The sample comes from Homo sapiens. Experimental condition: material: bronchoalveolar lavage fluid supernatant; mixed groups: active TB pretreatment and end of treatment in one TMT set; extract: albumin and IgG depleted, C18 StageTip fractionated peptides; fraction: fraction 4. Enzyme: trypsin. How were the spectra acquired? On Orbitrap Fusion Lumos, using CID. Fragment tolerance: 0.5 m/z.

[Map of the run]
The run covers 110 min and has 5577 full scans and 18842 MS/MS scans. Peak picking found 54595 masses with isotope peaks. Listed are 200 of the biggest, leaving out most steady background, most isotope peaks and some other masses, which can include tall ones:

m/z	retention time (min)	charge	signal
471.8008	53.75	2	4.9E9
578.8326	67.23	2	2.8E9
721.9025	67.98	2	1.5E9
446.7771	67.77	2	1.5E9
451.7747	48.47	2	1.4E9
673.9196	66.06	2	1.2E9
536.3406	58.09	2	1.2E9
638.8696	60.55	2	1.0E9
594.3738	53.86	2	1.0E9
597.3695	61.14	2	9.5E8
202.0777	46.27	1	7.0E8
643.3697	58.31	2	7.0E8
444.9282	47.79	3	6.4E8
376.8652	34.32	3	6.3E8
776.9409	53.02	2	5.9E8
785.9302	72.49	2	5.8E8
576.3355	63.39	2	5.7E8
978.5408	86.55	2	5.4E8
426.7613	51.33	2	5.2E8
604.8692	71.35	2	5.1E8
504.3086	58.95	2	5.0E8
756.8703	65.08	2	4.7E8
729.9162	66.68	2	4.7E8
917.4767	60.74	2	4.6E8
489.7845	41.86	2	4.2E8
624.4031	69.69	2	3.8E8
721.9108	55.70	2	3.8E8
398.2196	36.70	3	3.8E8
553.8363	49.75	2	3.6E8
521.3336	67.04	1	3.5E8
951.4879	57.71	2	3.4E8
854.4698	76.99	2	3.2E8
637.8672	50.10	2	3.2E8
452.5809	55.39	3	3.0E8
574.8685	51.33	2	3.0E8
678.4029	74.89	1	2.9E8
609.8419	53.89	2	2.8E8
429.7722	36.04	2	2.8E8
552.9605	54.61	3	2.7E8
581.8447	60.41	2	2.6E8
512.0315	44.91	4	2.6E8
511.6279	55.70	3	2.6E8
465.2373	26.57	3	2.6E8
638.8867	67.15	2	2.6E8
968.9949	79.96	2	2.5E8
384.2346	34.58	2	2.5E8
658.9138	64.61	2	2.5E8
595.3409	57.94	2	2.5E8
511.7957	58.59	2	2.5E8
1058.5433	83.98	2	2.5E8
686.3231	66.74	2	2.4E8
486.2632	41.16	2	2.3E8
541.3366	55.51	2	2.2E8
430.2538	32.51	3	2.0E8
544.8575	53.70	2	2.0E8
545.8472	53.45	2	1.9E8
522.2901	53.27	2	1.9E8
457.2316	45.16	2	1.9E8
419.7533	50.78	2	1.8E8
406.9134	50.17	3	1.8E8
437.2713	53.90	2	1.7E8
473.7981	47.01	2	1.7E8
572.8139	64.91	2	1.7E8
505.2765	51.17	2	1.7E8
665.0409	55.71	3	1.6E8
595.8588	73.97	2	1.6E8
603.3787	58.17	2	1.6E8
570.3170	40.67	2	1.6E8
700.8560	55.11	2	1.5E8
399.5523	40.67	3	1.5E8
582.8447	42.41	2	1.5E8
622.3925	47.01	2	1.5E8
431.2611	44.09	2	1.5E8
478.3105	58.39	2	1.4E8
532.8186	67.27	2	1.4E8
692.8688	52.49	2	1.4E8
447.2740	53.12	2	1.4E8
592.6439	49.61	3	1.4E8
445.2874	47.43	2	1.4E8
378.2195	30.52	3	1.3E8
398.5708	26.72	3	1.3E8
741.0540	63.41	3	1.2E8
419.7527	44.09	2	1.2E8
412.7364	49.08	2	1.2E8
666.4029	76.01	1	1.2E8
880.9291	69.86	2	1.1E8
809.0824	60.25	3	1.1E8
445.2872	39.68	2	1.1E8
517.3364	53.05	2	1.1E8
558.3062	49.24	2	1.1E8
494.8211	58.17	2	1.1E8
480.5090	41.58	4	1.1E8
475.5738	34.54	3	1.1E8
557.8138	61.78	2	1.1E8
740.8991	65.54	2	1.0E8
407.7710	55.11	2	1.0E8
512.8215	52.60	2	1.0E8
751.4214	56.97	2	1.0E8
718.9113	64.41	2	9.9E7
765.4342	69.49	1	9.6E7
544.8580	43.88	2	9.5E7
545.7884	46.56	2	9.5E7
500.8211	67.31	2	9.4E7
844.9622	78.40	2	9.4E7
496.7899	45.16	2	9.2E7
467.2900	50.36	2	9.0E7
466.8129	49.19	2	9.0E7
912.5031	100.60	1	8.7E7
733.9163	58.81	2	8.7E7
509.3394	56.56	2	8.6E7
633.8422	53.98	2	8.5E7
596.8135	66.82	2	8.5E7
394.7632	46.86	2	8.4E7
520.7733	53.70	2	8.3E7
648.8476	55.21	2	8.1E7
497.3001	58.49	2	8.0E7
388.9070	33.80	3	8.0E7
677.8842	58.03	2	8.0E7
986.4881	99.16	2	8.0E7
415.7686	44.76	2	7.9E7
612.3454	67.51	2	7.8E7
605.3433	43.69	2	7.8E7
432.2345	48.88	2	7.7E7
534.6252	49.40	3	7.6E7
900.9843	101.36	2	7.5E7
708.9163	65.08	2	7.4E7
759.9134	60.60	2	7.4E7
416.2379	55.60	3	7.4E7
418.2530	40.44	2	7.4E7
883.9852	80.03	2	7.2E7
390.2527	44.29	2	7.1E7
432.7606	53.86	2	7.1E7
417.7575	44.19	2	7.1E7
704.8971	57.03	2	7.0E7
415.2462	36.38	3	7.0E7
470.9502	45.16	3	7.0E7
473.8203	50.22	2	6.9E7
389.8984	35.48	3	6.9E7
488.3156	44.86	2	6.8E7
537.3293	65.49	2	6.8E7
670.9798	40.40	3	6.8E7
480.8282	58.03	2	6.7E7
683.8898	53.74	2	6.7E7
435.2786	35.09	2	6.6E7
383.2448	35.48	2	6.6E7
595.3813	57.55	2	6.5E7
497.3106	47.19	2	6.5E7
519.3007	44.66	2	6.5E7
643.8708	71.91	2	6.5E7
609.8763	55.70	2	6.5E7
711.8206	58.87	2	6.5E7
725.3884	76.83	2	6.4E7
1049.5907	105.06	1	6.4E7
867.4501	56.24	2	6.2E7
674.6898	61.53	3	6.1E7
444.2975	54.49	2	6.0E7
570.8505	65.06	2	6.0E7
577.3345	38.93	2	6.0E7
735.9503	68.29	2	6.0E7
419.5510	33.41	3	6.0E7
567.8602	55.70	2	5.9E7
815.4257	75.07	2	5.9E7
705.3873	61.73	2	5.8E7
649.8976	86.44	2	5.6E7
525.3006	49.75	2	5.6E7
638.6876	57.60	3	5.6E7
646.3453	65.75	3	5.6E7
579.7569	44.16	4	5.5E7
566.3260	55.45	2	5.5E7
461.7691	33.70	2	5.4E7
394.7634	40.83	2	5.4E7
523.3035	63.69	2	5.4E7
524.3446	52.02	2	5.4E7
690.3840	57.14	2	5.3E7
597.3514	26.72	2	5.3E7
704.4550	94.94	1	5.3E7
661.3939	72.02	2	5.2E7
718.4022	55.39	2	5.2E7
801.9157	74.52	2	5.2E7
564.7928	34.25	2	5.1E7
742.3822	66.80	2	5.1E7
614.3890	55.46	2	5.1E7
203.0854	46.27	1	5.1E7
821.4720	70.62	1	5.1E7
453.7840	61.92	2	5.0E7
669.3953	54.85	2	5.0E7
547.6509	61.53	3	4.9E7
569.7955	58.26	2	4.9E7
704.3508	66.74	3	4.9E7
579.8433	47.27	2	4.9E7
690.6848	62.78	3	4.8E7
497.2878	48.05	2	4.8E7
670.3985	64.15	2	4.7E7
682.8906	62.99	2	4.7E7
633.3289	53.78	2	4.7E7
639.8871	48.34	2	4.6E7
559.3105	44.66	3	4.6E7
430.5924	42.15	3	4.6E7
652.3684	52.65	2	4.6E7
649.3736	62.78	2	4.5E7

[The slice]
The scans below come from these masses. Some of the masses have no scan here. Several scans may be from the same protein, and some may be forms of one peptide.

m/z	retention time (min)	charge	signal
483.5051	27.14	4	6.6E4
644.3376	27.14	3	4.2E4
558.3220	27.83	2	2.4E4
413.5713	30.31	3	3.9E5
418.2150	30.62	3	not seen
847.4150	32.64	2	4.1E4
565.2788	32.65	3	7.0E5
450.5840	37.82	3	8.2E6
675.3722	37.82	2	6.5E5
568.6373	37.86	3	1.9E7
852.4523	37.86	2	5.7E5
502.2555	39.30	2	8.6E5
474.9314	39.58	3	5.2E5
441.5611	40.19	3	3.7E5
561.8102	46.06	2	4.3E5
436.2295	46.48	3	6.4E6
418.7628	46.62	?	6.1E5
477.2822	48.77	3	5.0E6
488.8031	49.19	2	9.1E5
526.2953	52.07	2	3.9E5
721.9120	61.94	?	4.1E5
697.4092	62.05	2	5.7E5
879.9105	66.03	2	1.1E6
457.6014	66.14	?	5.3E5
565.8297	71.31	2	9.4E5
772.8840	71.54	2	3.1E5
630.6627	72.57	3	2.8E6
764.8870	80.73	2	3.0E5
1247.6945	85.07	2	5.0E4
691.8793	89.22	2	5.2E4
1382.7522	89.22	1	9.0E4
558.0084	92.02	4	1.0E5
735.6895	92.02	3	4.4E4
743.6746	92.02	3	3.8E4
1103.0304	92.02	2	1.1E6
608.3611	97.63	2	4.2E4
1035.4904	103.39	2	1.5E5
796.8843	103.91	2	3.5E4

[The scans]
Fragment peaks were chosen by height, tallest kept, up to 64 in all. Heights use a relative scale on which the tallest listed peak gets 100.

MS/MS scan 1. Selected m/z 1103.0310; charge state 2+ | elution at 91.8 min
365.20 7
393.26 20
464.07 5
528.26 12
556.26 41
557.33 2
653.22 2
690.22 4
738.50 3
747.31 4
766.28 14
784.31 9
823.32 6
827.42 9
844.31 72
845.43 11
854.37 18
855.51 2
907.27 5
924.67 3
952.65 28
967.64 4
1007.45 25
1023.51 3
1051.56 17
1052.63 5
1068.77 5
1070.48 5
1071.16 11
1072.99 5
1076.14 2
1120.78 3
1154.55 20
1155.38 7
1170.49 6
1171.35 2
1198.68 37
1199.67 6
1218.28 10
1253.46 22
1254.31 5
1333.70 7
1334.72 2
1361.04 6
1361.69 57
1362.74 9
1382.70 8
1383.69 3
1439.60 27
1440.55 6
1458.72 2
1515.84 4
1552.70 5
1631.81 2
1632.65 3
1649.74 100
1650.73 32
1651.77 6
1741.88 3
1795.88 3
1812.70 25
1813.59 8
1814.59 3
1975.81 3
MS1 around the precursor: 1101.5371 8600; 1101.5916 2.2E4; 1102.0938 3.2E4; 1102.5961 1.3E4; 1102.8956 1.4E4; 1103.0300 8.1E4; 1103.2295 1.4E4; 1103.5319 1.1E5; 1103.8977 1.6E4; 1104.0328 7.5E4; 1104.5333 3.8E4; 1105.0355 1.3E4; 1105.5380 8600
Annotated peaks: y3 +C(cam)ER = 464.07, y5 +PE = 690.22, y6 +G = 747.31, y7 +P = 844.31, y8 +Y = 1007.45, y9 +F = 1154.55, y10 +V = 1253.46, y11 +E = 1382.70, y12 +G = 1439.60, y13 +L = 1552.70, y14 +P = 1649.74, y15 +Y = 1812.70, b1 +(tmt)-Y = 393.26, b2 +Y = 556.26, b3 +P = 653.22, b4 +L = 766.28, b5 +G = 823.32, b6 +E = 952.65, b7 +V = 1051.56, b8 +F = 1198.68, b9 +Y = 1361.69, b10 +P = 1458.72, b11 +G = 1515.84, b13 +PE = 1741.88, y7-NH3 = 827.42, y14-H2O = 1631.81, y14-NH3 = 1632.65, y15-NH3 = 1795.88, a1 = 365.20, a2 = 528.26, a4 = 738.50, a7 = 1023.51, a9 = 1333.70, b2 13C = 557.33, y7 13C = 845.43, b7 13C = 1052.63, y9 13C = 1155.38, b8 13C = 1199.67, y10 13C = 1254.31, b9 13C = 1362.74, y11 13C = 1383.69, y12 13C = 1440.55, y14 13C = 1650.73, y15 13C = 1813.59
Putative peptide: (tmt)-YYPLGEVFYPGPEC(cam)ER
Reliability: 0.99
Source protein: IgGFc-binding protein (FCGBP, Q9Y6R7)

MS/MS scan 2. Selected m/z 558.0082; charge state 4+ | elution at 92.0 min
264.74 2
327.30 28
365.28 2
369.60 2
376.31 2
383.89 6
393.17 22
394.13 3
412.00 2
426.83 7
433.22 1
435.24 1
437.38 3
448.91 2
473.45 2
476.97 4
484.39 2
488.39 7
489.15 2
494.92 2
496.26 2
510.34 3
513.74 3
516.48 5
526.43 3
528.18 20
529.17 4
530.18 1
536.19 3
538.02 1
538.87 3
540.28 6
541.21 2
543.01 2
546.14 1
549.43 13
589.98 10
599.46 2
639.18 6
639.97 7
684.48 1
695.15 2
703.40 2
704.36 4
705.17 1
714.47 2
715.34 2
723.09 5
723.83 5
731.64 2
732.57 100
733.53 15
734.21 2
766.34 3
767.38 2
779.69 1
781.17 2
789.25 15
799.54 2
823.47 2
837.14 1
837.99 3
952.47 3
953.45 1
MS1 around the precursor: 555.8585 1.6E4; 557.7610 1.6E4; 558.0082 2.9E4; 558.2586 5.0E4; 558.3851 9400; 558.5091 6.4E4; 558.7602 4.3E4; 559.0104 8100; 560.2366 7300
Against scan 1, the neutral mass is about 23.96 Da heavier. Shared peaks include scan 1's b1, b4 and b6.
Annotated peaks: y9++ = 589.98, y10++ +V = 639.18, y12++ +GE = 732.57, y13++ +L = 789.25, b1 +(tmt)-Y = 393.17, b3++ +YP = 327.30, b4 +L = 766.34, b6 +GE = 952.47, a2 = 528.18, b1 13C = 394.13, b4 13C = 767.38, b6 13C = 953.45
Putative peptide: (tmt)-YYPLGEVFYPGPEC(cam)ER, carrying an aluminium ion in place of three protons (+23.958 Da) at an undetermined site
Reliability: 0.90
Source protein: IgGFc-binding protein (FCGBP, Q9Y6R7)

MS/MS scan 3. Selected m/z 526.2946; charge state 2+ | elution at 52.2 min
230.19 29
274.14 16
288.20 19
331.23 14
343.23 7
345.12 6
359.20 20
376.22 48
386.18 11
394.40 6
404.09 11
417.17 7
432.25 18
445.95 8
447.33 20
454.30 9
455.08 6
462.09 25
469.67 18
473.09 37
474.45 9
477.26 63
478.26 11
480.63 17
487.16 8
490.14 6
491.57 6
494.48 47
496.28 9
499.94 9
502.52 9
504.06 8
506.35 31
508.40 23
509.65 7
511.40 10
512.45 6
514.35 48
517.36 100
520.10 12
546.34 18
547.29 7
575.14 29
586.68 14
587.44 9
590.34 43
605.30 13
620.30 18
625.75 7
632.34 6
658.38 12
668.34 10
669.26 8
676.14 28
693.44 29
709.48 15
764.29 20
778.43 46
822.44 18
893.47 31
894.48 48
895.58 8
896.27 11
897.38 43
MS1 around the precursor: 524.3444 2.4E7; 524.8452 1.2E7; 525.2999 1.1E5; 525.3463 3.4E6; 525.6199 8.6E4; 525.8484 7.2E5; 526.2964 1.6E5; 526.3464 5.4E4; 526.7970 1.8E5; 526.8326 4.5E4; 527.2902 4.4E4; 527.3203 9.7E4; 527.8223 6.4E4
Annotated peaks: y1 +K(tmt) = 376.22, y2 +T = 477.26, y3 +L = 590.34, y5 +GM = 778.43, y6++ +C(cam) = 469.67, b2 +LC(cam) = 274.14, b3 +G = 331.23, b4 +M = 462.09, b5 +L = 575.14, y1-NH3 = 359.20, precursor-H2O++ = 517.36, y2 13C = 478.26
Putative peptide: LC(cam)GMLTK(tmt)
Reliability: 0.99
Source protein: IgGFc-binding protein (FCGBP, Q9Y6R7)

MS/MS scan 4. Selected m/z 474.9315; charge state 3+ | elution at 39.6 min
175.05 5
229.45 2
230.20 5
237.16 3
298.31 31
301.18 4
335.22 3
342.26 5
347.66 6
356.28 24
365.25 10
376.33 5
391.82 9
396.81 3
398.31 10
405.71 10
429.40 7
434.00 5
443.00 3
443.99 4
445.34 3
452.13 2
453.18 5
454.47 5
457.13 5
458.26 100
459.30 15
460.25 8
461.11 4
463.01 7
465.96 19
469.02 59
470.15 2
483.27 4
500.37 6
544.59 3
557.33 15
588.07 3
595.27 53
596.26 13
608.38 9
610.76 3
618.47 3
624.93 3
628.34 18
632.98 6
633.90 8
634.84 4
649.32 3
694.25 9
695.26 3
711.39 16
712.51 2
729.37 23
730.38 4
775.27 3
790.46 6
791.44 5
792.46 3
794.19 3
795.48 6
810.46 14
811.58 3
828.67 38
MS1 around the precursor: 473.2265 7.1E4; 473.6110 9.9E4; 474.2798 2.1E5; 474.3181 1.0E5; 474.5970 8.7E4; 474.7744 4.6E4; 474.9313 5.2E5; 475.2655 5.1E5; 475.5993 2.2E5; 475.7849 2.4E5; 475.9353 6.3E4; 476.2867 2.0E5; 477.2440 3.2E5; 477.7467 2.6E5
Annotated peaks: y1 +R = 175.05, y3 +PW = 458.26, y4 +H = 595.27, y4++ = 298.31, y5 +V = 694.25, y5++ = 347.66, y6 +T = 795.48, y6++ = 398.31, b2 +(tmt)-QA = 429.40, b3 +A = 500.37, b4 +G = 557.33, b5 +A = 628.34, b6 +T = 729.37, b6++ = 365.25, b10++ = 624.93, b6-H2O = 711.39, b7-H2O = 810.46, b7-H2O++ = 405.71, b6-H2O++ or y10+++ = 356.28, precursor-H2O+++ = 469.02, y3 13C = 459.30, y4 13C = 596.26, y5 13C = 695.26, b6-H2O 13C = 712.51, b6 13C = 730.38, b7-H2O 13C = 811.58
Putative peptide: (tmt)-QAAGATVHPWR
Reliability: 0.99
Source protein: IgGFc-binding protein (FCGBP, Q9Y6R7)

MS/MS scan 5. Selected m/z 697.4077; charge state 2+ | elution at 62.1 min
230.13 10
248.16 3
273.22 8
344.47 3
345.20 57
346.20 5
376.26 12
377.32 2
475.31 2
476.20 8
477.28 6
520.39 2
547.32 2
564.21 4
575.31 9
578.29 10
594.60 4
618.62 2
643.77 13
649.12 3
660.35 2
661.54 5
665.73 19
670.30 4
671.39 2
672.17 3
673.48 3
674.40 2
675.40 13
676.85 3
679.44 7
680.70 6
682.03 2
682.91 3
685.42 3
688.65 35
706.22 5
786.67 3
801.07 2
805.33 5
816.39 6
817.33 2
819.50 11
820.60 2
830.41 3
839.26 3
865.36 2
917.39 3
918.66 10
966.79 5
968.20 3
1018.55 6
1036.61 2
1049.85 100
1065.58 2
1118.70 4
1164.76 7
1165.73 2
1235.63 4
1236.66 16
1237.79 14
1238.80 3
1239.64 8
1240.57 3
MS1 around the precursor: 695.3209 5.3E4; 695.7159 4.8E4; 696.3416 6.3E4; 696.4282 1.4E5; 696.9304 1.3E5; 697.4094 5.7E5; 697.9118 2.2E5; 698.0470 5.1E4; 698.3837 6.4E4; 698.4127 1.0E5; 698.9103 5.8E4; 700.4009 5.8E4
Annotated peaks: y1 +K(tmt) = 376.26, y2 +T = 477.28, y3 +T = 578.29, y5 +LQ = 819.50, y6 +V = 918.66, y7 +M = 1049.85, b1 +(tmt)-N(deam) = 345.20, b2 +M = 476.20, b3 +V = 575.31, b5 +LQ = 816.39, b6 +T = 917.39, b7 +T = 1018.55, b4-H2O = 670.30, a3 = 547.32, precursor-H2O++ = 688.65, y1 13C = 377.32, b5 13C = 817.33, y5 13C = 820.60
Putative peptide: (tmt)-N(deam)MVLQTTK(tmt)
Reliability: 0.98
Source protein: IgGFc-binding protein (FCGBP, Q9Y6R7)

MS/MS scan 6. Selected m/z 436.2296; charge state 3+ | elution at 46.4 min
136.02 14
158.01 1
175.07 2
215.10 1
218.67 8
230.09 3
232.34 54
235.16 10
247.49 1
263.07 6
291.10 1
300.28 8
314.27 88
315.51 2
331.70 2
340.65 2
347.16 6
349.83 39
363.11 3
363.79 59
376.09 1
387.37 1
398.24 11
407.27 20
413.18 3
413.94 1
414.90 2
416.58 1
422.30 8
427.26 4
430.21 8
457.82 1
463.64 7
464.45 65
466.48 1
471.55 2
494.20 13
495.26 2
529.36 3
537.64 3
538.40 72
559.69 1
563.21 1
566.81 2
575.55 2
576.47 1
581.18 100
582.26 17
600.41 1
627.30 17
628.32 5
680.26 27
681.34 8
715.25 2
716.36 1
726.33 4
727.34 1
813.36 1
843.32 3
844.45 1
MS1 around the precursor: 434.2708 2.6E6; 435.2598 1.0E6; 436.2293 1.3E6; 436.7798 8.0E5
Annotated peaks: y3 +DGR = 347.16, y4 +F = 494.20, y5 +S = 581.18, y6 +V = 680.26, y6++ = 340.65, y7 +Y = 843.32, y7++ = 422.30, b2 +(tmt)-PH = 464.45, b3 +Y = 627.30, b3++ = 314.27, b4 +V = 726.33, b4++ = 363.79, b5++ +S = 407.27, b7++ +FD = 538.40, y7-H2O++ = 413.18, b5-H2O++ = 398.24, b7-H2O++ = 529.36, y2 or b2++ = 232.34, precursor-H2O+++ = 430.21, Imm-Y = 136.02, y4 13C = 495.26, y5 13C = 582.26, b3 13C = 628.32, y6 13C = 681.34, b4 13C = 727.34, y7 13C = 844.45
Putative peptide: (tmt)-PHYVSFDGR
Reliability: 0.99
Source protein: IgGFc-binding protein (FCGBP, Q9Y6R7)

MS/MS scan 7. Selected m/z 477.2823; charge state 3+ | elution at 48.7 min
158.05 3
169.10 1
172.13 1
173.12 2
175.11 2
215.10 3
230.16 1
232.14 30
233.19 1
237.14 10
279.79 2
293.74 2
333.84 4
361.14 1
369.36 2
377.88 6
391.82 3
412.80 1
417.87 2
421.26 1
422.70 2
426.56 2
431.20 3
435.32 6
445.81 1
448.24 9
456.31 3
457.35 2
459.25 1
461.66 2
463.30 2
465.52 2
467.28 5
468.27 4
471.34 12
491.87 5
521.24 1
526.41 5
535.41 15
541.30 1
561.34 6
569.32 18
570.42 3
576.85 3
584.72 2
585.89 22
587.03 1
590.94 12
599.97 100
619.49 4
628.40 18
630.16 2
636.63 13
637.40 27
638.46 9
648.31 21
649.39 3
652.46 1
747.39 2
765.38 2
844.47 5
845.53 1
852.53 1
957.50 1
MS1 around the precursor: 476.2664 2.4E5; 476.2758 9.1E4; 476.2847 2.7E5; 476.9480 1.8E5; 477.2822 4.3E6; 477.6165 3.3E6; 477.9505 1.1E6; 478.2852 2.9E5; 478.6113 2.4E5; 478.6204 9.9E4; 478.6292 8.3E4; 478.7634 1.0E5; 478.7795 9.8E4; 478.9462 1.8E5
Annotated peaks: y2 +GR = 232.14, y4 +SE = 448.24, y5 +L = 561.34, y6 +S = 648.31, y7 +V = 747.39, y8 +P = 844.47, y8++ = 422.70, b2++ +(tmt)-SR = 237.14, b3++ +L = 293.74, b5++ +PV = 391.82, b6++ +S = 435.32, b7++ +L = 491.87, b8++ +S = 535.41, b9++ +E = 599.97, b10++ +G = 628.40, y1-NH3 = 158.05, y2-NH3 = 215.10, y4-NH3 = 431.20, b2-NH3 = 456.31, b3-NH3 = 569.32, b8-H2O++ = 526.41, b9-H2O++ = 590.94, b10-H2O++ = 619.49, precursor-H2O+++ = 471.34, b3-NH3 13C = 570.42, y6 13C = 649.39, y8 13C = 845.53
Putative peptide: (tmt)-SRLPVSLSEGR
Reliability: 0.99
Source protein: IgGFc-binding protein (FCGBP, Q9Y6R7)

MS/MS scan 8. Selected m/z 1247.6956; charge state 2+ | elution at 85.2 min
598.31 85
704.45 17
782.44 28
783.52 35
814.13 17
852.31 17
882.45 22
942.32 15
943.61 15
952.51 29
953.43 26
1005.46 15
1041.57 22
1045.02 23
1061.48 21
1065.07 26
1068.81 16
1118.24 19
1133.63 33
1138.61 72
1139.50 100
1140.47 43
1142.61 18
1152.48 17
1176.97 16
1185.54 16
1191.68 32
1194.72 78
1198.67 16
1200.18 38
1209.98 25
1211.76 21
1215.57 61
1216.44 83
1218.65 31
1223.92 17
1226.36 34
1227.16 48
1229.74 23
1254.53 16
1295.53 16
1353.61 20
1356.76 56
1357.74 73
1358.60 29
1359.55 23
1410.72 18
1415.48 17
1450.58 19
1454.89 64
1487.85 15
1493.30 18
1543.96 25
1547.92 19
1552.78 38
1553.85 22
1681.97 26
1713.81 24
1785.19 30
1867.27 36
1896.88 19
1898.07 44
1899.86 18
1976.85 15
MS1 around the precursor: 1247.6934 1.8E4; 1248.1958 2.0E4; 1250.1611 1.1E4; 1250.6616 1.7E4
Annotated peaks: y6 = 598.31, y8 +AL = 782.44, y10 +AV = 952.51, y12 +GE = 1138.61, y16 = 1552.78, b8 = 1041.57, b9 +T = 1142.61, b11 +VD = 1356.76, b17 = 1896.88, y16 13C = 1553.85
Putative peptide: (tmt)-SLAQGQQVTVDGEAVALPVAVGR
Reliability: 0.90
Source protein: IgGFc-binding protein (FCGBP, Q9Y6R7)

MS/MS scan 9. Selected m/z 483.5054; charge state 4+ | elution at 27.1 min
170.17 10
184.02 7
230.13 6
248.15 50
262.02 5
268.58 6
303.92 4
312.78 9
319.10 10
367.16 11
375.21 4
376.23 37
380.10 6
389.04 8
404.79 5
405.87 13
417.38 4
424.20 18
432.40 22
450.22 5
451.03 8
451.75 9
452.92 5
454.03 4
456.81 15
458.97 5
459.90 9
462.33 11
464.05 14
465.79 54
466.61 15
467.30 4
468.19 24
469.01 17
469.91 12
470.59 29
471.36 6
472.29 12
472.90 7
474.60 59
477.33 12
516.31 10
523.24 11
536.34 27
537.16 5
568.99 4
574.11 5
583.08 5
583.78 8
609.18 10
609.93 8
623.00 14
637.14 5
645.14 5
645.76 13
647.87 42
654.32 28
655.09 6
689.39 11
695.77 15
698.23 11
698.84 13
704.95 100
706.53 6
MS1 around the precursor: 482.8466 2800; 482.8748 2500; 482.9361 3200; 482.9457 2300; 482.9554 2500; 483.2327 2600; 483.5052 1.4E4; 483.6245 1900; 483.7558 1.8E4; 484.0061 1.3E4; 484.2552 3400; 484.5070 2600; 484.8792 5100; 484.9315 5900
Annotated peaks: y1 +K(tmt) = 376.23, y2 +C(cam) = 536.34, y8++ = 654.32, y9++ +T = 704.95, b1 +(tmt)-H = 367.16, b2 +G = 424.20, b3 +V = 523.24, b4++ +T = 312.78, b9++ = 647.87, b10++ +T = 698.23, b6++ or y9+++ = 470.59, y2 13C = 537.16
Putative peptide: (tmt)-HGVTC(cam)RPQETC(cam)K(tmt)
Reliability: 0.99
Source protein: IgGFc-binding protein (FCGBP, Q9Y6R7)

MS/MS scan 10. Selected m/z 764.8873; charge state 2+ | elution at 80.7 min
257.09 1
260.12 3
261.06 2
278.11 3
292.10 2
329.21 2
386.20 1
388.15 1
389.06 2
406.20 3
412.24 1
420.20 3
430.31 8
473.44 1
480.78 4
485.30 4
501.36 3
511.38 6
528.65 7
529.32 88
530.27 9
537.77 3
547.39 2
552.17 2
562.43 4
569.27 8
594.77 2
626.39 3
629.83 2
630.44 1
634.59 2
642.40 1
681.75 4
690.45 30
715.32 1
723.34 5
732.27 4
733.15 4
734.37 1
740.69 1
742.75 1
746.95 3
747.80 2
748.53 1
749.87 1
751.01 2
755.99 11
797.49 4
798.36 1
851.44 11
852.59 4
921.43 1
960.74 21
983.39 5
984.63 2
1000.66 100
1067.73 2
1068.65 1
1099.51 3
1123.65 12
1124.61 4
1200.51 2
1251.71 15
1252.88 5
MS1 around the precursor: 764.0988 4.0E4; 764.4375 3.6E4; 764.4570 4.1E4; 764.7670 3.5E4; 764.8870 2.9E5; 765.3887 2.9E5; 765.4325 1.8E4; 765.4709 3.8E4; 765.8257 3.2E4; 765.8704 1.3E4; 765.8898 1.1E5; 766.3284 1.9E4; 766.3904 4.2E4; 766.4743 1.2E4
Annotated peaks: y2 +QM = 278.11, y3 +Q = 406.20, y4 +Y = 569.27, y5 +Y = 732.27, y8 +PGN = 1000.66, y9 +V = 1099.51, y10 +T = 1200.51, b1 +(tmt)-V = 329.21, b2 +T = 430.31, b3 +V = 529.32, b4 +P = 626.39, b6 +GN = 797.49, b7 +Y = 960.74, b8 +Y = 1123.65, b9 +Q = 1251.71, y2-H2O = 260.12, y8-NH3 = 983.39, b3-H2O = 511.38, a3 = 501.36, precursor-H2O++ = 755.99, b3 13C = 530.27, b6 13C = 798.36, b8 13C = 1124.61, b9 13C = 1252.88
Putative peptide: (tmt)-VTVPGNYYQQM
Reliability: 0.99
Source protein: IgGFc-binding protein (FCGBP, Q9Y6R7)

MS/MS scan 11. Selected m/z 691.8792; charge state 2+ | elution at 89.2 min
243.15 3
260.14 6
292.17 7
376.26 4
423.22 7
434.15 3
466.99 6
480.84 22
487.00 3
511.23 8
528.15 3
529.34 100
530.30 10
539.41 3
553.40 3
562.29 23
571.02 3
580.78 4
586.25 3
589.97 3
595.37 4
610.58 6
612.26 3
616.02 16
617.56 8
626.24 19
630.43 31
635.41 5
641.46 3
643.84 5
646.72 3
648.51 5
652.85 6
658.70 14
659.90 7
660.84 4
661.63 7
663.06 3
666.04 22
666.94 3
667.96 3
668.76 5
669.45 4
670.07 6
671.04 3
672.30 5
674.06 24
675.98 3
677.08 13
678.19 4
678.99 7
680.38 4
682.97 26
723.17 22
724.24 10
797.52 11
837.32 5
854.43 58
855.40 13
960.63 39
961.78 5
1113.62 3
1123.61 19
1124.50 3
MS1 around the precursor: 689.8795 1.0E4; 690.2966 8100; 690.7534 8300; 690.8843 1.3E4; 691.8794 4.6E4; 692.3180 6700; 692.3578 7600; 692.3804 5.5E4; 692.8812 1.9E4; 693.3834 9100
Annotated peaks: y2 +QL = 260.14, y3 +Y = 423.22, y4 +Y = 586.25, y7 +PGN = 854.43, b3 +(tmt)-VTV = 529.34, b6 +PGN = 797.52, b7 +Y = 960.63, b8 +Y = 1123.61, y2-NH3 = 243.15, y7-NH3 = 837.32, precursor-H2O++ = 682.97, b3 13C = 530.30, y7 13C = 855.40, b7 13C = 961.78, b8 13C = 1124.50
Putative peptide: (tmt)-VTVPGNYYQL
Reliability: 0.99
Source protein: IgGFc-binding protein (FCGBP, Q9Y6R7)

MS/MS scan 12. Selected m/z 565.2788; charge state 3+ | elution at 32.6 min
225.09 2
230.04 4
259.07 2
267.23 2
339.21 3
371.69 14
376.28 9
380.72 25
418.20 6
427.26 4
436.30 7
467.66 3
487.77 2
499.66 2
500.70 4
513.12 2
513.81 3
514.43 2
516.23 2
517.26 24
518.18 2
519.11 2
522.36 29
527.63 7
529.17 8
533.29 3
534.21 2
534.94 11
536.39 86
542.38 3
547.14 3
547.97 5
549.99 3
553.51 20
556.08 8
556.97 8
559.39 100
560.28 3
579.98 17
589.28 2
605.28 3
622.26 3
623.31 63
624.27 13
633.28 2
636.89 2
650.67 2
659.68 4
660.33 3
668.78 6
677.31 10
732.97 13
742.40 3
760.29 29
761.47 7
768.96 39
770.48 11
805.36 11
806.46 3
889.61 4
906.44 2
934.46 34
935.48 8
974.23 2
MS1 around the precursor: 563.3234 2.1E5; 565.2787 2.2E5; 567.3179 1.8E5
Annotated peaks: y1 +K(tmt) = 376.28, y3 +SC(cam) = 623.31, y4 +H = 760.29, y4++ = 380.72, y7++ +C(cam)QE = 589.28, b2 +(tmt)-GM = 418.20, b3 +V = 517.26, b4 +C(cam) = 677.31, b5 +Q = 805.36, b6 +E = 934.46, b6++ = 467.66, b8++ +HS = 579.98, y3-H2O = 605.28, y4-H2O = 742.40, b7++ or y2 = 536.39, precursor-H2O+++ = 559.39, b3 13C = 518.18, y3 13C = 624.27, y4 13C = 761.47, b5 13C = 806.46, b6 13C = 935.48
Putative peptide: (tmt)-GMVC(cam)QEHSC(cam)K(tmt)
Reliability: 0.99
Source protein: IgGFc-binding protein (FCGBP, Q9Y6R7)

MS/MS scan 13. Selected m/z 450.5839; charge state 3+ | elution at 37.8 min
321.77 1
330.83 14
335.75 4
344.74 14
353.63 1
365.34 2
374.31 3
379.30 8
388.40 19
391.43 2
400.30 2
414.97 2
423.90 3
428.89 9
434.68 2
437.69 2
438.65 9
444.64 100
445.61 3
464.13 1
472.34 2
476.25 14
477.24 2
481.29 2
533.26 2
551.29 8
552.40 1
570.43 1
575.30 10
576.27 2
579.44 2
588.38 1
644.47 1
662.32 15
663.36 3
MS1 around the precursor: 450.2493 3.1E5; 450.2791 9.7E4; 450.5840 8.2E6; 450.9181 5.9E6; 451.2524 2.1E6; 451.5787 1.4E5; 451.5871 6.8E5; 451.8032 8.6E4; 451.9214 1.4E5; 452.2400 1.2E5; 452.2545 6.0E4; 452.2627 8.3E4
Annotated peaks: y4 = 476.25, y5 +V = 575.30, y6 +S = 662.32, b3 +(tmt)-AYS = 551.29, b5++ +HS = 388.40, b6++ +V = 437.69, b5-H2O++ = 379.30, b6-H2O++ = 428.89, b7-H2O++ = 472.34, b4++ or y9-H2O+++ = 344.74, precursor-H2O+++ = 444.64, y4 13C = 477.24, b3 13C = 552.40, y5 13C = 576.27, y6 13C = 663.36
Putative peptide: (tmt)-AYSHSVSLTR
Reliability: 0.99
Source protein: IgGFc-binding protein (FCGBP, Q9Y6R7)

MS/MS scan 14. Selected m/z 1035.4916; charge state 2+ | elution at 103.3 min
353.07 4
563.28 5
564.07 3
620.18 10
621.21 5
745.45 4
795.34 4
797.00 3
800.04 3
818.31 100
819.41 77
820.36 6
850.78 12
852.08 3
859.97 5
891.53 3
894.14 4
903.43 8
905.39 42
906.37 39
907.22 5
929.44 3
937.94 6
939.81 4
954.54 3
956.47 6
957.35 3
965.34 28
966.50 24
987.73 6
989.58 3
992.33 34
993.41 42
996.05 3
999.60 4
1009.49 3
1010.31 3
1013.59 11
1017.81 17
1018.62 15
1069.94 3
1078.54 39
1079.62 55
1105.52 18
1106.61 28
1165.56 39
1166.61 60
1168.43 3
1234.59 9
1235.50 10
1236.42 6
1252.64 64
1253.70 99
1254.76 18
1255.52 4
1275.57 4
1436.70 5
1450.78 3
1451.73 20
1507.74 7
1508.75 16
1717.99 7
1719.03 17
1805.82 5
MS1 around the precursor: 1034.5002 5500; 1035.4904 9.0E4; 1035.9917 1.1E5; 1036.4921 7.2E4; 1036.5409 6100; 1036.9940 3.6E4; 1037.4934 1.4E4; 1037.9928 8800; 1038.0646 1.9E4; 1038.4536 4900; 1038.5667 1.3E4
Annotated peaks: y3 +SSC(cam) = 353.07, y5 +PL = 563.28, y6 +G = 620.18, y8 +PT = 818.31, y9 +S = 905.39, y10 +S = 992.33, y11 +L = 1105.52, y13 +GL = 1275.57, b4 = 795.34, b6 +GL = 965.34, b7 +L = 1078.54, b8 +S = 1165.56, b9 +S = 1252.64, b11 +PT = 1450.78, b12 +G = 1507.74, b14 +PL = 1717.99, b9-H2O = 1234.59, y6 13C = 621.21
Putative peptide: (tmt)-EEFC(cam)GLLSSPTGPLSSC(cam)
Reliability: 0.99
Source protein: IgGFc-binding protein (FCGBP, Q9Y6R7)

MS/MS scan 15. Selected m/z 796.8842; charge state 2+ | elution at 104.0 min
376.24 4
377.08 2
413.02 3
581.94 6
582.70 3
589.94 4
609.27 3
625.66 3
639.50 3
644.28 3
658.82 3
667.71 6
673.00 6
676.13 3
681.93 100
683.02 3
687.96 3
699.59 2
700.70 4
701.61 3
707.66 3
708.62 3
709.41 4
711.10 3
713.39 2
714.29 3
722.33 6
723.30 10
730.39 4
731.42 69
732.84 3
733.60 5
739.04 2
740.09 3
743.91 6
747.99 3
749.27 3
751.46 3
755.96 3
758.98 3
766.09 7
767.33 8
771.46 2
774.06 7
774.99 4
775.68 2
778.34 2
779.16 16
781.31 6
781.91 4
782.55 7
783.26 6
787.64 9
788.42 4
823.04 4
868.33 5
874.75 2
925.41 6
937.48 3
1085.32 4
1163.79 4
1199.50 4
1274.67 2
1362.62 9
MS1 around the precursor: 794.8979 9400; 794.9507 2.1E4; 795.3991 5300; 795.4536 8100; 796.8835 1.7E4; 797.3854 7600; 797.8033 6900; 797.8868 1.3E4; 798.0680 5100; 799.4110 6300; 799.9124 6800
Annotated peaks: b4 = 767.33, b6 +GT = 925.41, b7 +C(cam) = 1085.32, b9 +NY = 1362.62, b4-H2O = 749.27, precursor-H2O++ = 787.64
Putative peptide: (tmt)-FDFQGTC(cam)NYVL
Reliability: 0.90
Source protein: IgGFc-binding protein (FCGBP, Q9Y6R7)

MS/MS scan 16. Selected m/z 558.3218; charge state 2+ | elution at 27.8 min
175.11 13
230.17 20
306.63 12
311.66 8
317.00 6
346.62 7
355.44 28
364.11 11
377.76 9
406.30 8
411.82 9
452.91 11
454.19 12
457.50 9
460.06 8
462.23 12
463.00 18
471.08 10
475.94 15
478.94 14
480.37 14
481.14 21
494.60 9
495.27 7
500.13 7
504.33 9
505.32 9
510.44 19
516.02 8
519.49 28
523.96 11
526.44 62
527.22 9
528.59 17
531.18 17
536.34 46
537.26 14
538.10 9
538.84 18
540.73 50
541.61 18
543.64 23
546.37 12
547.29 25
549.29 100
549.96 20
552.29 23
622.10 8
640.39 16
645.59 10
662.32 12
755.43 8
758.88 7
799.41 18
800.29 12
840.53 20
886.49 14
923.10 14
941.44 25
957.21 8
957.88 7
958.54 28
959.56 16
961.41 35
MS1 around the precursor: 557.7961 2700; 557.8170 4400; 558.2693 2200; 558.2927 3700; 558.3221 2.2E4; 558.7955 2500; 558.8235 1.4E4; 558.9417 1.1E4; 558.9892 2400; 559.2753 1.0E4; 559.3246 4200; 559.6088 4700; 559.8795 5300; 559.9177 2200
Annotated peaks: y1 +R = 175.11, y6 = 662.32, y7 +H = 799.41, b1 +(tmt)-S = 317.00, b2 +H = 454.19, b4 +SV = 640.39, b6 +SL = 840.53, b7 +T = 941.44, precursor-H2O++ = 549.29
Putative peptide: (tmt)-SHSVSLTR
Reliability: 0.99
Source protein: IgGFc-binding protein (FCGBP, Q9Y6R7)

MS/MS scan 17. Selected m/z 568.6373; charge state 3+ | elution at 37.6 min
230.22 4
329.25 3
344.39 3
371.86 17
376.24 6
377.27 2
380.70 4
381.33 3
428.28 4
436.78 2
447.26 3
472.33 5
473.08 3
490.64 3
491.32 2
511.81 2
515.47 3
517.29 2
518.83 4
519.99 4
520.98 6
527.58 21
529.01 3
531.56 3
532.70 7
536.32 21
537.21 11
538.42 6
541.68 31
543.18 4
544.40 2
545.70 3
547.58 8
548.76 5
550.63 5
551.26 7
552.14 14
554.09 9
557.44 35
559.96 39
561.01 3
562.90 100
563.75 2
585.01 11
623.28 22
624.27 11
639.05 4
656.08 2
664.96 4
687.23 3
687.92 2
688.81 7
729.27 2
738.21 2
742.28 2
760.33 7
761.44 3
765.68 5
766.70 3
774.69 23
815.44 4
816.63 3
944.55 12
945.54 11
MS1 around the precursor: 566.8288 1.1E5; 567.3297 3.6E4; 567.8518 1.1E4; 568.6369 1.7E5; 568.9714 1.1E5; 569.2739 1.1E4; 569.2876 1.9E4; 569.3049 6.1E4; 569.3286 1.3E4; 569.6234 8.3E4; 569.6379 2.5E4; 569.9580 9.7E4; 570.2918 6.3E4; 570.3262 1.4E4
Annotated peaks: y1 +K(tmt) = 376.24, y2 +C(cam) = 536.32, y3 +S = 623.28, y4 +H = 760.33, b1 +(tmt)-V = 329.25, b2 +V = 428.28, b3 +V = 527.58, b5 +C(cam)Q = 815.44, b6 +E = 944.55, b7++ +H = 541.68, b8++ +S = 585.01, b9++ +C(cam) = 664.96, precursor-H2O+++ = 562.90, y1 13C = 377.27, y3 13C = 624.27, y4 13C = 761.44
Putative peptide: (tmt)-VVVC(cam)QEHSC(cam)K(tmt)
Reliability: 0.99
Source protein: IgGFc-binding protein (FCGBP, Q9Y6R7)

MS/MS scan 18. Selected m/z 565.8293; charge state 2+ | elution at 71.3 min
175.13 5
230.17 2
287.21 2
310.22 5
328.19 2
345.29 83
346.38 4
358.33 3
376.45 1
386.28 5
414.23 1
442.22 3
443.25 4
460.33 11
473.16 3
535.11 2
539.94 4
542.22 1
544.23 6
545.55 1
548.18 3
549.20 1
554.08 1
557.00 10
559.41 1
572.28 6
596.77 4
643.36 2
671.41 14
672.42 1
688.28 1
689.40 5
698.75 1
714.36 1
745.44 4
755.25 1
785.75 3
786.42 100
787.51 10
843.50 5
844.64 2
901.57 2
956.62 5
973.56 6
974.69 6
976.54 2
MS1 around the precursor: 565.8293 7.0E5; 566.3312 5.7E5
Annotated peaks: y1 +R = 175.13, y3 +GL = 345.29, y4 +N(deam) = 460.33, y6 +WV = 745.44, b1 +(tmt)-G = 287.21, b2 +V = 386.28, b3 +W = 572.28, b4 +V = 671.41, b5 +N(deam) = 786.42, b6 +G = 843.50, b7 +L = 956.62, y3-NH3 = 328.19, y4-H2O = 442.22, y4-NH3 = 443.25, a2 = 358.33, a3 = 544.23, precursor-H2O++ = 557.00, b4 13C = 672.42, b5 13C = 787.51, b6 13C = 844.64
Putative peptide: (tmt)-GVWVN(deam)GLR
Reliability: 0.99
Source protein: IgGFc-binding protein (FCGBP, Q9Y6R7)

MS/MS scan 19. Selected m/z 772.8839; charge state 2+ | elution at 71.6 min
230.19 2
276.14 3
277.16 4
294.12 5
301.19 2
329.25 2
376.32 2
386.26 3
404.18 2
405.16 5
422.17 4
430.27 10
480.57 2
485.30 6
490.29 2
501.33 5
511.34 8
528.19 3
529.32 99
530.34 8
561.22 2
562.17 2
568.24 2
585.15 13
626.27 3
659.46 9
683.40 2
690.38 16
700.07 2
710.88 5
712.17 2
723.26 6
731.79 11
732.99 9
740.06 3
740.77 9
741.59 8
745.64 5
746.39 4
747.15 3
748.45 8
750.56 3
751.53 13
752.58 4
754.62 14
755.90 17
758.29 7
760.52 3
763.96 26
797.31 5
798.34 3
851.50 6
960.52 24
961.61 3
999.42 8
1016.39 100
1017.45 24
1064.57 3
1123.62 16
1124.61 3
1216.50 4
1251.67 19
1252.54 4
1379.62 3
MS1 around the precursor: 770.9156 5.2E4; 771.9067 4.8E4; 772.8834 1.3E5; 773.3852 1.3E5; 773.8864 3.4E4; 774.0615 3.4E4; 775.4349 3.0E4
Relative to scan 10, the neutral mass is about 15.99 Da heavier. The peaks in common include that scan's b1, b2, b3, b6, b7, b8 and b9. Moved by the same mass: that scan's y2 to 294.12, y3 to 422.17, y4 to 585.15, y8 to 1016.39, y10 to 1216.50.
Annotated peaks: y2 +QM(ox) = 294.12, y3 +Q = 422.17, y4 +Y = 585.15, y8 = 1016.39, y10 +TV = 1216.50, b1 +(tmt)-V = 329.25, b2 +T = 430.27, b3 +V = 529.32, b5 +PG = 683.40, b6 +N = 797.31, b7 +Y = 960.52, b8 +Y = 1123.62, b9 +Q = 1251.67, b10 +Q = 1379.62, y2-H2O = 276.14, y2-NH3 = 277.16, y3-H2O = 404.18, y3-NH3 = 405.16, y4-NH3 = 568.24, y8-NH3 = 999.42, b3-H2O = 511.34, a1 = 301.19, a3 = 501.33, precursor-H2O++ = 763.96, b3 13C = 530.34, b6 13C = 798.34, b7 13C = 961.61, y8 13C = 1017.45, b8 13C = 1124.61, b9 13C = 1252.54
Putative peptide: (tmt)-VTVPGNYYQQM(ox)
Reliability: 0.99
Source protein: IgGFc-binding protein (FCGBP, Q9Y6R7)

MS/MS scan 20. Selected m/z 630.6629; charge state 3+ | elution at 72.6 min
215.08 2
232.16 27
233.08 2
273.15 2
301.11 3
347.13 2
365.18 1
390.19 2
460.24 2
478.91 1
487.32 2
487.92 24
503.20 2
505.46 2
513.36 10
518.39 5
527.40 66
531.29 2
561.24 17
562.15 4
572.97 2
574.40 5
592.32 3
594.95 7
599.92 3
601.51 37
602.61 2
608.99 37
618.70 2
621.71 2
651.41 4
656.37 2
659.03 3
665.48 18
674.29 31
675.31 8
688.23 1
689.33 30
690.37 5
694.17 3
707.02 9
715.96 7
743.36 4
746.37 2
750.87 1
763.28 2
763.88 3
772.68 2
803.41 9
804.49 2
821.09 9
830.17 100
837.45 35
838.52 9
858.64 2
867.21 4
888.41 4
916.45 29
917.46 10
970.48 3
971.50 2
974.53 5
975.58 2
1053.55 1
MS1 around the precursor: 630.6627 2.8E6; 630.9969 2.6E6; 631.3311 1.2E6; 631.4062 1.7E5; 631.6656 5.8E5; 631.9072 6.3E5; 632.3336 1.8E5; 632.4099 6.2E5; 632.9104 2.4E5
Annotated peaks: y2 +GR = 232.16, y4 +LD = 460.24, y5 +T = 561.24, y6 +I = 674.29, y7 +Y = 837.45, y8 +H = 974.53, y8++ = 487.92, y11++ +GGI = 601.51, y12++ +N(deam) = 659.03, b3 +(tmt)-C(cam)LA = 574.40, b4 +N(deam) = 689.33, b5 +G = 746.37, b6 +G = 803.41, b7 +I = 916.45, b8 +H = 1053.55, b8++ = 527.40, b9++ +Y = 608.99, b10++ +I = 665.48, b11++ +T = 715.96, b13++ +LD = 830.17, y11-H2O++ = 592.32, b8-H2O++ = 518.39, b9-H2O++ = 599.92, b11-H2O++ = 707.02, b13-H2O++ = 821.09, y5 13C = 562.15, y6 13C = 675.31, b4 13C = 690.37, b6 13C = 804.49, y7 13C = 838.52, b7 13C = 917.46, y8 13C = 975.58
Putative peptide: (tmt)-C(cam)LAN(deam)GGIHYITLDGR
Reliability: 0.99
Source protein: IgGFc-binding protein (FCGBP, Q9Y6R7)

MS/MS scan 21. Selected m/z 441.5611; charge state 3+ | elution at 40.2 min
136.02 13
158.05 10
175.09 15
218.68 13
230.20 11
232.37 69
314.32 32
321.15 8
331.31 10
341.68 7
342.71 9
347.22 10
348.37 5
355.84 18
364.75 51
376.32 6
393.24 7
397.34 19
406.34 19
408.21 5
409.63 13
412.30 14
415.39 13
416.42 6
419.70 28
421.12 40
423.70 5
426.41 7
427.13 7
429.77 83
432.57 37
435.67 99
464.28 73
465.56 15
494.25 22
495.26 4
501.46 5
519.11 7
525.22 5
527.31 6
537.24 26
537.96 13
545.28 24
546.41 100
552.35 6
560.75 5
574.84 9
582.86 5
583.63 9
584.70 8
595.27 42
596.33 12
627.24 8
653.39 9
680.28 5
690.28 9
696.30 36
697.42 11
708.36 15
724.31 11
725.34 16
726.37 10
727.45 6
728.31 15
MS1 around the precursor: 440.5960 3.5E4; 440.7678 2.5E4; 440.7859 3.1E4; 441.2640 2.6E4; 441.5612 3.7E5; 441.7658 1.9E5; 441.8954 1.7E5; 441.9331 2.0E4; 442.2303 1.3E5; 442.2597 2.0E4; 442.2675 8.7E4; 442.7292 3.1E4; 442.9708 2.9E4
Annotated peaks: y1 +R = 175.09, y3 +DG = 347.22, y4 +F = 494.25, y5 +T = 595.27, y6 +T = 696.30, b2 +(tmt)-PH = 464.28, b3 +Y = 627.24, b3++ = 314.32, b4 +T = 728.31, b4++ = 364.75, b5++ +T = 415.39, b7++ +FD = 546.41, b8++ +G = 574.84, y1-NH3 = 158.05, b4-H2O++ = 355.84, b5-H2O++ = 406.34, b7-H2O++ = 537.24, precursor-H2O+++ = 435.67, Imm-Y = 136.02, y4 13C = 495.26, y5 13C = 596.33, y6 13C = 697.42
Putative peptide: (tmt)-PHYTTFDGR
Reliability: 0.99
Source protein: IgGFc-binding protein (FCGBP, Q9Y6R7)

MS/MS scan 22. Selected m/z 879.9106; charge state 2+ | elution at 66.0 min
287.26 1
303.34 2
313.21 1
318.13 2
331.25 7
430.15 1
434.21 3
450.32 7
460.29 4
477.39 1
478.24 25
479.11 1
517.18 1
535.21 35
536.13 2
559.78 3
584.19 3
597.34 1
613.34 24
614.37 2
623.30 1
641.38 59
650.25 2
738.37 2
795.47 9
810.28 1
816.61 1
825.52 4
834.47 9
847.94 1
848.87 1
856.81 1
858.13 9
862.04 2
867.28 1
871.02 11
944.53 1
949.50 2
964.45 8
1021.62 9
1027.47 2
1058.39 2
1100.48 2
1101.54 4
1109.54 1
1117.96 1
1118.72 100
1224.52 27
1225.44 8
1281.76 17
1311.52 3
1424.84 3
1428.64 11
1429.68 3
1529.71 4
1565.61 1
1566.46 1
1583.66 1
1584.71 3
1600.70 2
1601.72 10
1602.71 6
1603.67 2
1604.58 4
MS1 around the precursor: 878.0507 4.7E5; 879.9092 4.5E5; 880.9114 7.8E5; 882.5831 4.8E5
Annotated peaks: y4 = 535.21, y7++ +GC(cam)D = 434.21, y8 +P = 964.45, y9 +G = 1021.62, y10 +P = 1118.72, y10++ = 559.78, y11 +Y = 1281.76, y12 +F = 1428.64, b1 +(tmt)-T = 331.25, b2 +F = 478.24, b3 +Y = 641.38, b4 +P = 738.37, b5 +G = 795.47, b9 = 1224.52, b10 +S = 1311.52, b11 +L = 1424.84, b12 +C(cam) = 1584.71, y10-H2O = 1100.48, y10-NH3 = 1101.54, b2-H2O = 460.29, a2 = 450.32, a3 = 613.34, precursor-H2O++ = 871.02, b2 13C = 479.11, y4 13C = 536.13, b9 13C = 1225.44, y12 13C = 1429.68
Putative peptide: (tmt)-TFYPGPGC(cam)DSLC(cam)R
Reliability: 0.99
Source protein: IgGFc-binding protein (FCGBP, Q9Y6R7)

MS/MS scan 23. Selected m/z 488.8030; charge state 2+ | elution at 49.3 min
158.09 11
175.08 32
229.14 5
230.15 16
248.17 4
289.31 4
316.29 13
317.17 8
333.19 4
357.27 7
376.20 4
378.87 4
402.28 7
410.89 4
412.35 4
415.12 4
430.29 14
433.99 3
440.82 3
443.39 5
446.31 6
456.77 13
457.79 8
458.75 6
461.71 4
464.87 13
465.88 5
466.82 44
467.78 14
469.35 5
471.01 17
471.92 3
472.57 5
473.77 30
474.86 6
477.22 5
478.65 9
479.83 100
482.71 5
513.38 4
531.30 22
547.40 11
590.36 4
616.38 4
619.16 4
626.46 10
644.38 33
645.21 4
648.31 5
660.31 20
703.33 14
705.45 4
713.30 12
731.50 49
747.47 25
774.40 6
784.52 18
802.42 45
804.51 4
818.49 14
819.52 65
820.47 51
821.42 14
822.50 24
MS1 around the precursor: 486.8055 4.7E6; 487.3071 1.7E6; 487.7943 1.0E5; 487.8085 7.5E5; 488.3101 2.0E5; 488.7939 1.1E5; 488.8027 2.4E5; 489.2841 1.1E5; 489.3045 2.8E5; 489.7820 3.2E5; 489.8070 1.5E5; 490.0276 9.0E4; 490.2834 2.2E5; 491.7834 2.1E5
Annotated peaks: y1 +R = 175.08, y3 +SA = 333.19, y4 +L = 446.31, y5 +T = 547.40, y6 +L = 660.31, b1 +(tmt)-S = 317.17, b2 +L = 430.29, b3 +T = 531.30, b4 +L = 644.38, b5 +S = 731.50, b6 +A = 802.42, y1-NH3 = 158.09, y2-NH3 = 229.14, b2-H2O = 412.35, b3-H2O = 513.38, b4-H2O = 626.46, b6-H2O = 784.52, a1 = 289.31, a2 = 402.28, a4 = 616.38, precursor-H2O++ = 479.83, b4 13C = 645.21
Putative peptide: (tmt)-SLTLSAR
Reliability: 0.99
Source protein: IgGFc-binding protein (FCGBP, Q9Y6R7)

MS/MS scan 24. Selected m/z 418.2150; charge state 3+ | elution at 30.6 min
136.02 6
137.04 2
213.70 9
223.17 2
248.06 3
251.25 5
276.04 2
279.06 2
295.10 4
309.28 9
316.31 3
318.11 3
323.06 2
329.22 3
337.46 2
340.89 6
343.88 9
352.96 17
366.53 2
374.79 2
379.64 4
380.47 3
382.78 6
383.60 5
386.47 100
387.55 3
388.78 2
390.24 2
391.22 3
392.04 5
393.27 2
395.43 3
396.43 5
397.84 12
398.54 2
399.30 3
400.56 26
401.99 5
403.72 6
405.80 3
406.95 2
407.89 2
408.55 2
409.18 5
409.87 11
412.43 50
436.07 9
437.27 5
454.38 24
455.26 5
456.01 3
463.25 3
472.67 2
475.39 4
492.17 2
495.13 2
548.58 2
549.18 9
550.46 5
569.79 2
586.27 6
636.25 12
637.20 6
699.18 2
Annotated peaks: y3 +C(cam)TR = 436.07, y4 +I = 549.18, y5 +S = 636.25, b2 +(tmt)-SH = 454.38, b3++ +Y = 309.28, b4++ +S = 352.96, b5++ +I = 409.18, b4-H2O++ = 343.88, y6++ or b5-H2O++ = 400.56, precursor-H2O+++ = 412.43, Imm-Y = 136.02, b2 13C = 455.26, y5 13C = 637.20
Putative peptide: (tmt)-SHYSIC(cam)TR
Reliability: 0.95
Source protein: IgGFc-binding protein (FCGBP, Q9Y6R7)

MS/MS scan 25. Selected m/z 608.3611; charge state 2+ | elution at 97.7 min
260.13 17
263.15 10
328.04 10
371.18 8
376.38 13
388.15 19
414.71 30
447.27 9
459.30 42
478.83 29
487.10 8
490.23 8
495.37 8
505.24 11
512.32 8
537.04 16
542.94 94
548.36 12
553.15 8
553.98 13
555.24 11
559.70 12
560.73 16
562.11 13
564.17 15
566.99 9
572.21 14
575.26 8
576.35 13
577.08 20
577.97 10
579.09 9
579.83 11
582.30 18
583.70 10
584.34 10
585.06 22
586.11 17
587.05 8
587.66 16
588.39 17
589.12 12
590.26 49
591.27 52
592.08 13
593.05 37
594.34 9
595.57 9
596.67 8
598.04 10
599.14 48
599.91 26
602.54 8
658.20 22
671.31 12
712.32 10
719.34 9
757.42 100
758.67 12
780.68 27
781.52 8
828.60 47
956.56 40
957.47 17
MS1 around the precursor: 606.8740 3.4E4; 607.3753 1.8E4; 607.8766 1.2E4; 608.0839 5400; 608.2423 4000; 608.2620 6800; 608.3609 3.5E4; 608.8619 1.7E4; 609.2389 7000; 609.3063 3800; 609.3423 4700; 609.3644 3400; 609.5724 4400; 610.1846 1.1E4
Annotated peaks: y2 +QL = 260.13, y3 +Q = 388.15, y4 +A = 459.30, y6 +LV = 671.31, b5 = 757.42, b6 +A = 828.60, b7 +Q = 956.56, y3-NH3 = 371.18, precursor-H2O++ = 599.14, b7 13C = 957.47
Putative peptide: (tmt)-LDSLVAQQL
Reliability: 0.99
Source protein: IgGFc-binding protein (FCGBP, Q9Y6R7)

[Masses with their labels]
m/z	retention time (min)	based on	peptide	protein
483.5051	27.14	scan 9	(tmt)-HGVTC(cam)RPQETC(cam)K(tmt)	FCGBP
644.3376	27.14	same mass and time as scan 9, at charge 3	(tmt)-HGVTC(cam)RPQETC(cam)K(tmt)	FCGBP
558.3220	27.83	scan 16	(tmt)-SHSVSLTR	FCGBP
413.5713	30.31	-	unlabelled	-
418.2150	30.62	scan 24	(tmt)-SHYSIC(cam)TR	FCGBP
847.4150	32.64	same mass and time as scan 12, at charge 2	(tmt)-GMVC(cam)QEHSC(cam)K(tmt)	FCGBP
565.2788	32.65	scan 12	(tmt)-GMVC(cam)QEHSC(cam)K(tmt)	FCGBP
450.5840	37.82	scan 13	(tmt)-AYSHSVSLTR	FCGBP
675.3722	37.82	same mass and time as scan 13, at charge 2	(tmt)-AYSHSVSLTR	FCGBP
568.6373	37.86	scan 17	(tmt)-VVVC(cam)QEHSC(cam)K(tmt)	FCGBP
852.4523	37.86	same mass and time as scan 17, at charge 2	(tmt)-VVVC(cam)QEHSC(cam)K(tmt)	FCGBP
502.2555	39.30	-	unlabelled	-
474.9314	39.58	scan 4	(tmt)-QAAGATVHPWR	FCGBP
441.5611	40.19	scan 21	(tmt)-PHYTTFDGR	FCGBP
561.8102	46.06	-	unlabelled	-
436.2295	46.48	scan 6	(tmt)-PHYVSFDGR	FCGBP
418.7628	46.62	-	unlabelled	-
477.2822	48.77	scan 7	(tmt)-SRLPVSLSEGR	FCGBP
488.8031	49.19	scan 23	(tmt)-SLTLSAR	FCGBP
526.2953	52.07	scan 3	LC(cam)GMLTK(tmt)	FCGBP
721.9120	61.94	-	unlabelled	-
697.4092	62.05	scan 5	(tmt)-N(deam)MVLQTTK(tmt)	FCGBP
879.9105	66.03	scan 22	(tmt)-TFYPGPGC(cam)DSLC(cam)R	FCGBP
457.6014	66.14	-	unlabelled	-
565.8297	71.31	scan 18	(tmt)-GVWVN(deam)GLR	FCGBP
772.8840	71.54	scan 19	(tmt)-VTVPGNYYQQM(ox)	FCGBP
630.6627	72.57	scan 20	(tmt)-C(cam)LAN(deam)GGIHYITLDGR	FCGBP
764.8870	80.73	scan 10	(tmt)-VTVPGNYYQQM	FCGBP
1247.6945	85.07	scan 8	(tmt)-SLAQGQQVTVDGEAVALPVAVGR	FCGBP
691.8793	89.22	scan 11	(tmt)-VTVPGNYYQL	FCGBP
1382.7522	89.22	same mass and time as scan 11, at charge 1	(tmt)-VTVPGNYYQL	FCGBP
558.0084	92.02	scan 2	(tmt)-YYPLGEVFYPGPEC(cam)ER and an aluminium ion in place of three protons (+23.958 Da), position not fixed by the fragments	FCGBP
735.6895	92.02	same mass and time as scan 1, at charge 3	(tmt)-YYPLGEVFYPGPEC(cam)ER	FCGBP
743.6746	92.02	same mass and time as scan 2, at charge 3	(tmt)-YYPLGEVFYPGPEC(cam)ER, carrying an aluminium ion in place of three protons (+23.958 Da) at an undetermined site	FCGBP
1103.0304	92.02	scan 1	(tmt)-YYPLGEVFYPGPEC(cam)ER	FCGBP
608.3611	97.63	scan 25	(tmt)-LDSLVAQQL	FCGBP
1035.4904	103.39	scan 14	(tmt)-EEFC(cam)GLLSSPTGPLSSC(cam)	FCGBP
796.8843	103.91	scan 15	(tmt)-FDFQGTC(cam)NYVL	FCGBP

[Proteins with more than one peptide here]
- Scans 1, 2, 3, 4, 5, 6, 7, 8, 9, 10, 11, 12, 13, 14, 15, 16, 17, 18, 19, 20, 21, 22, 23, 24 and 25: 23 peptides of IgGFc-binding protein (FCGBP, Q9Y6R7). These scans cover residues 478-486, 535-544, 557-567, 673-679, 870-878, 1051-1059, 1117-1127, 1376-1386, 1458-1474, 1616-1625, 1646-1657, 1689-1699, 2140-2146, 2404-2416, 2577-2586, 2817-2826, 4800-4815, 4856-4870, 4920-4942, 4951-4958, 5125-5132 and 5310-5317 of its 5405 residues.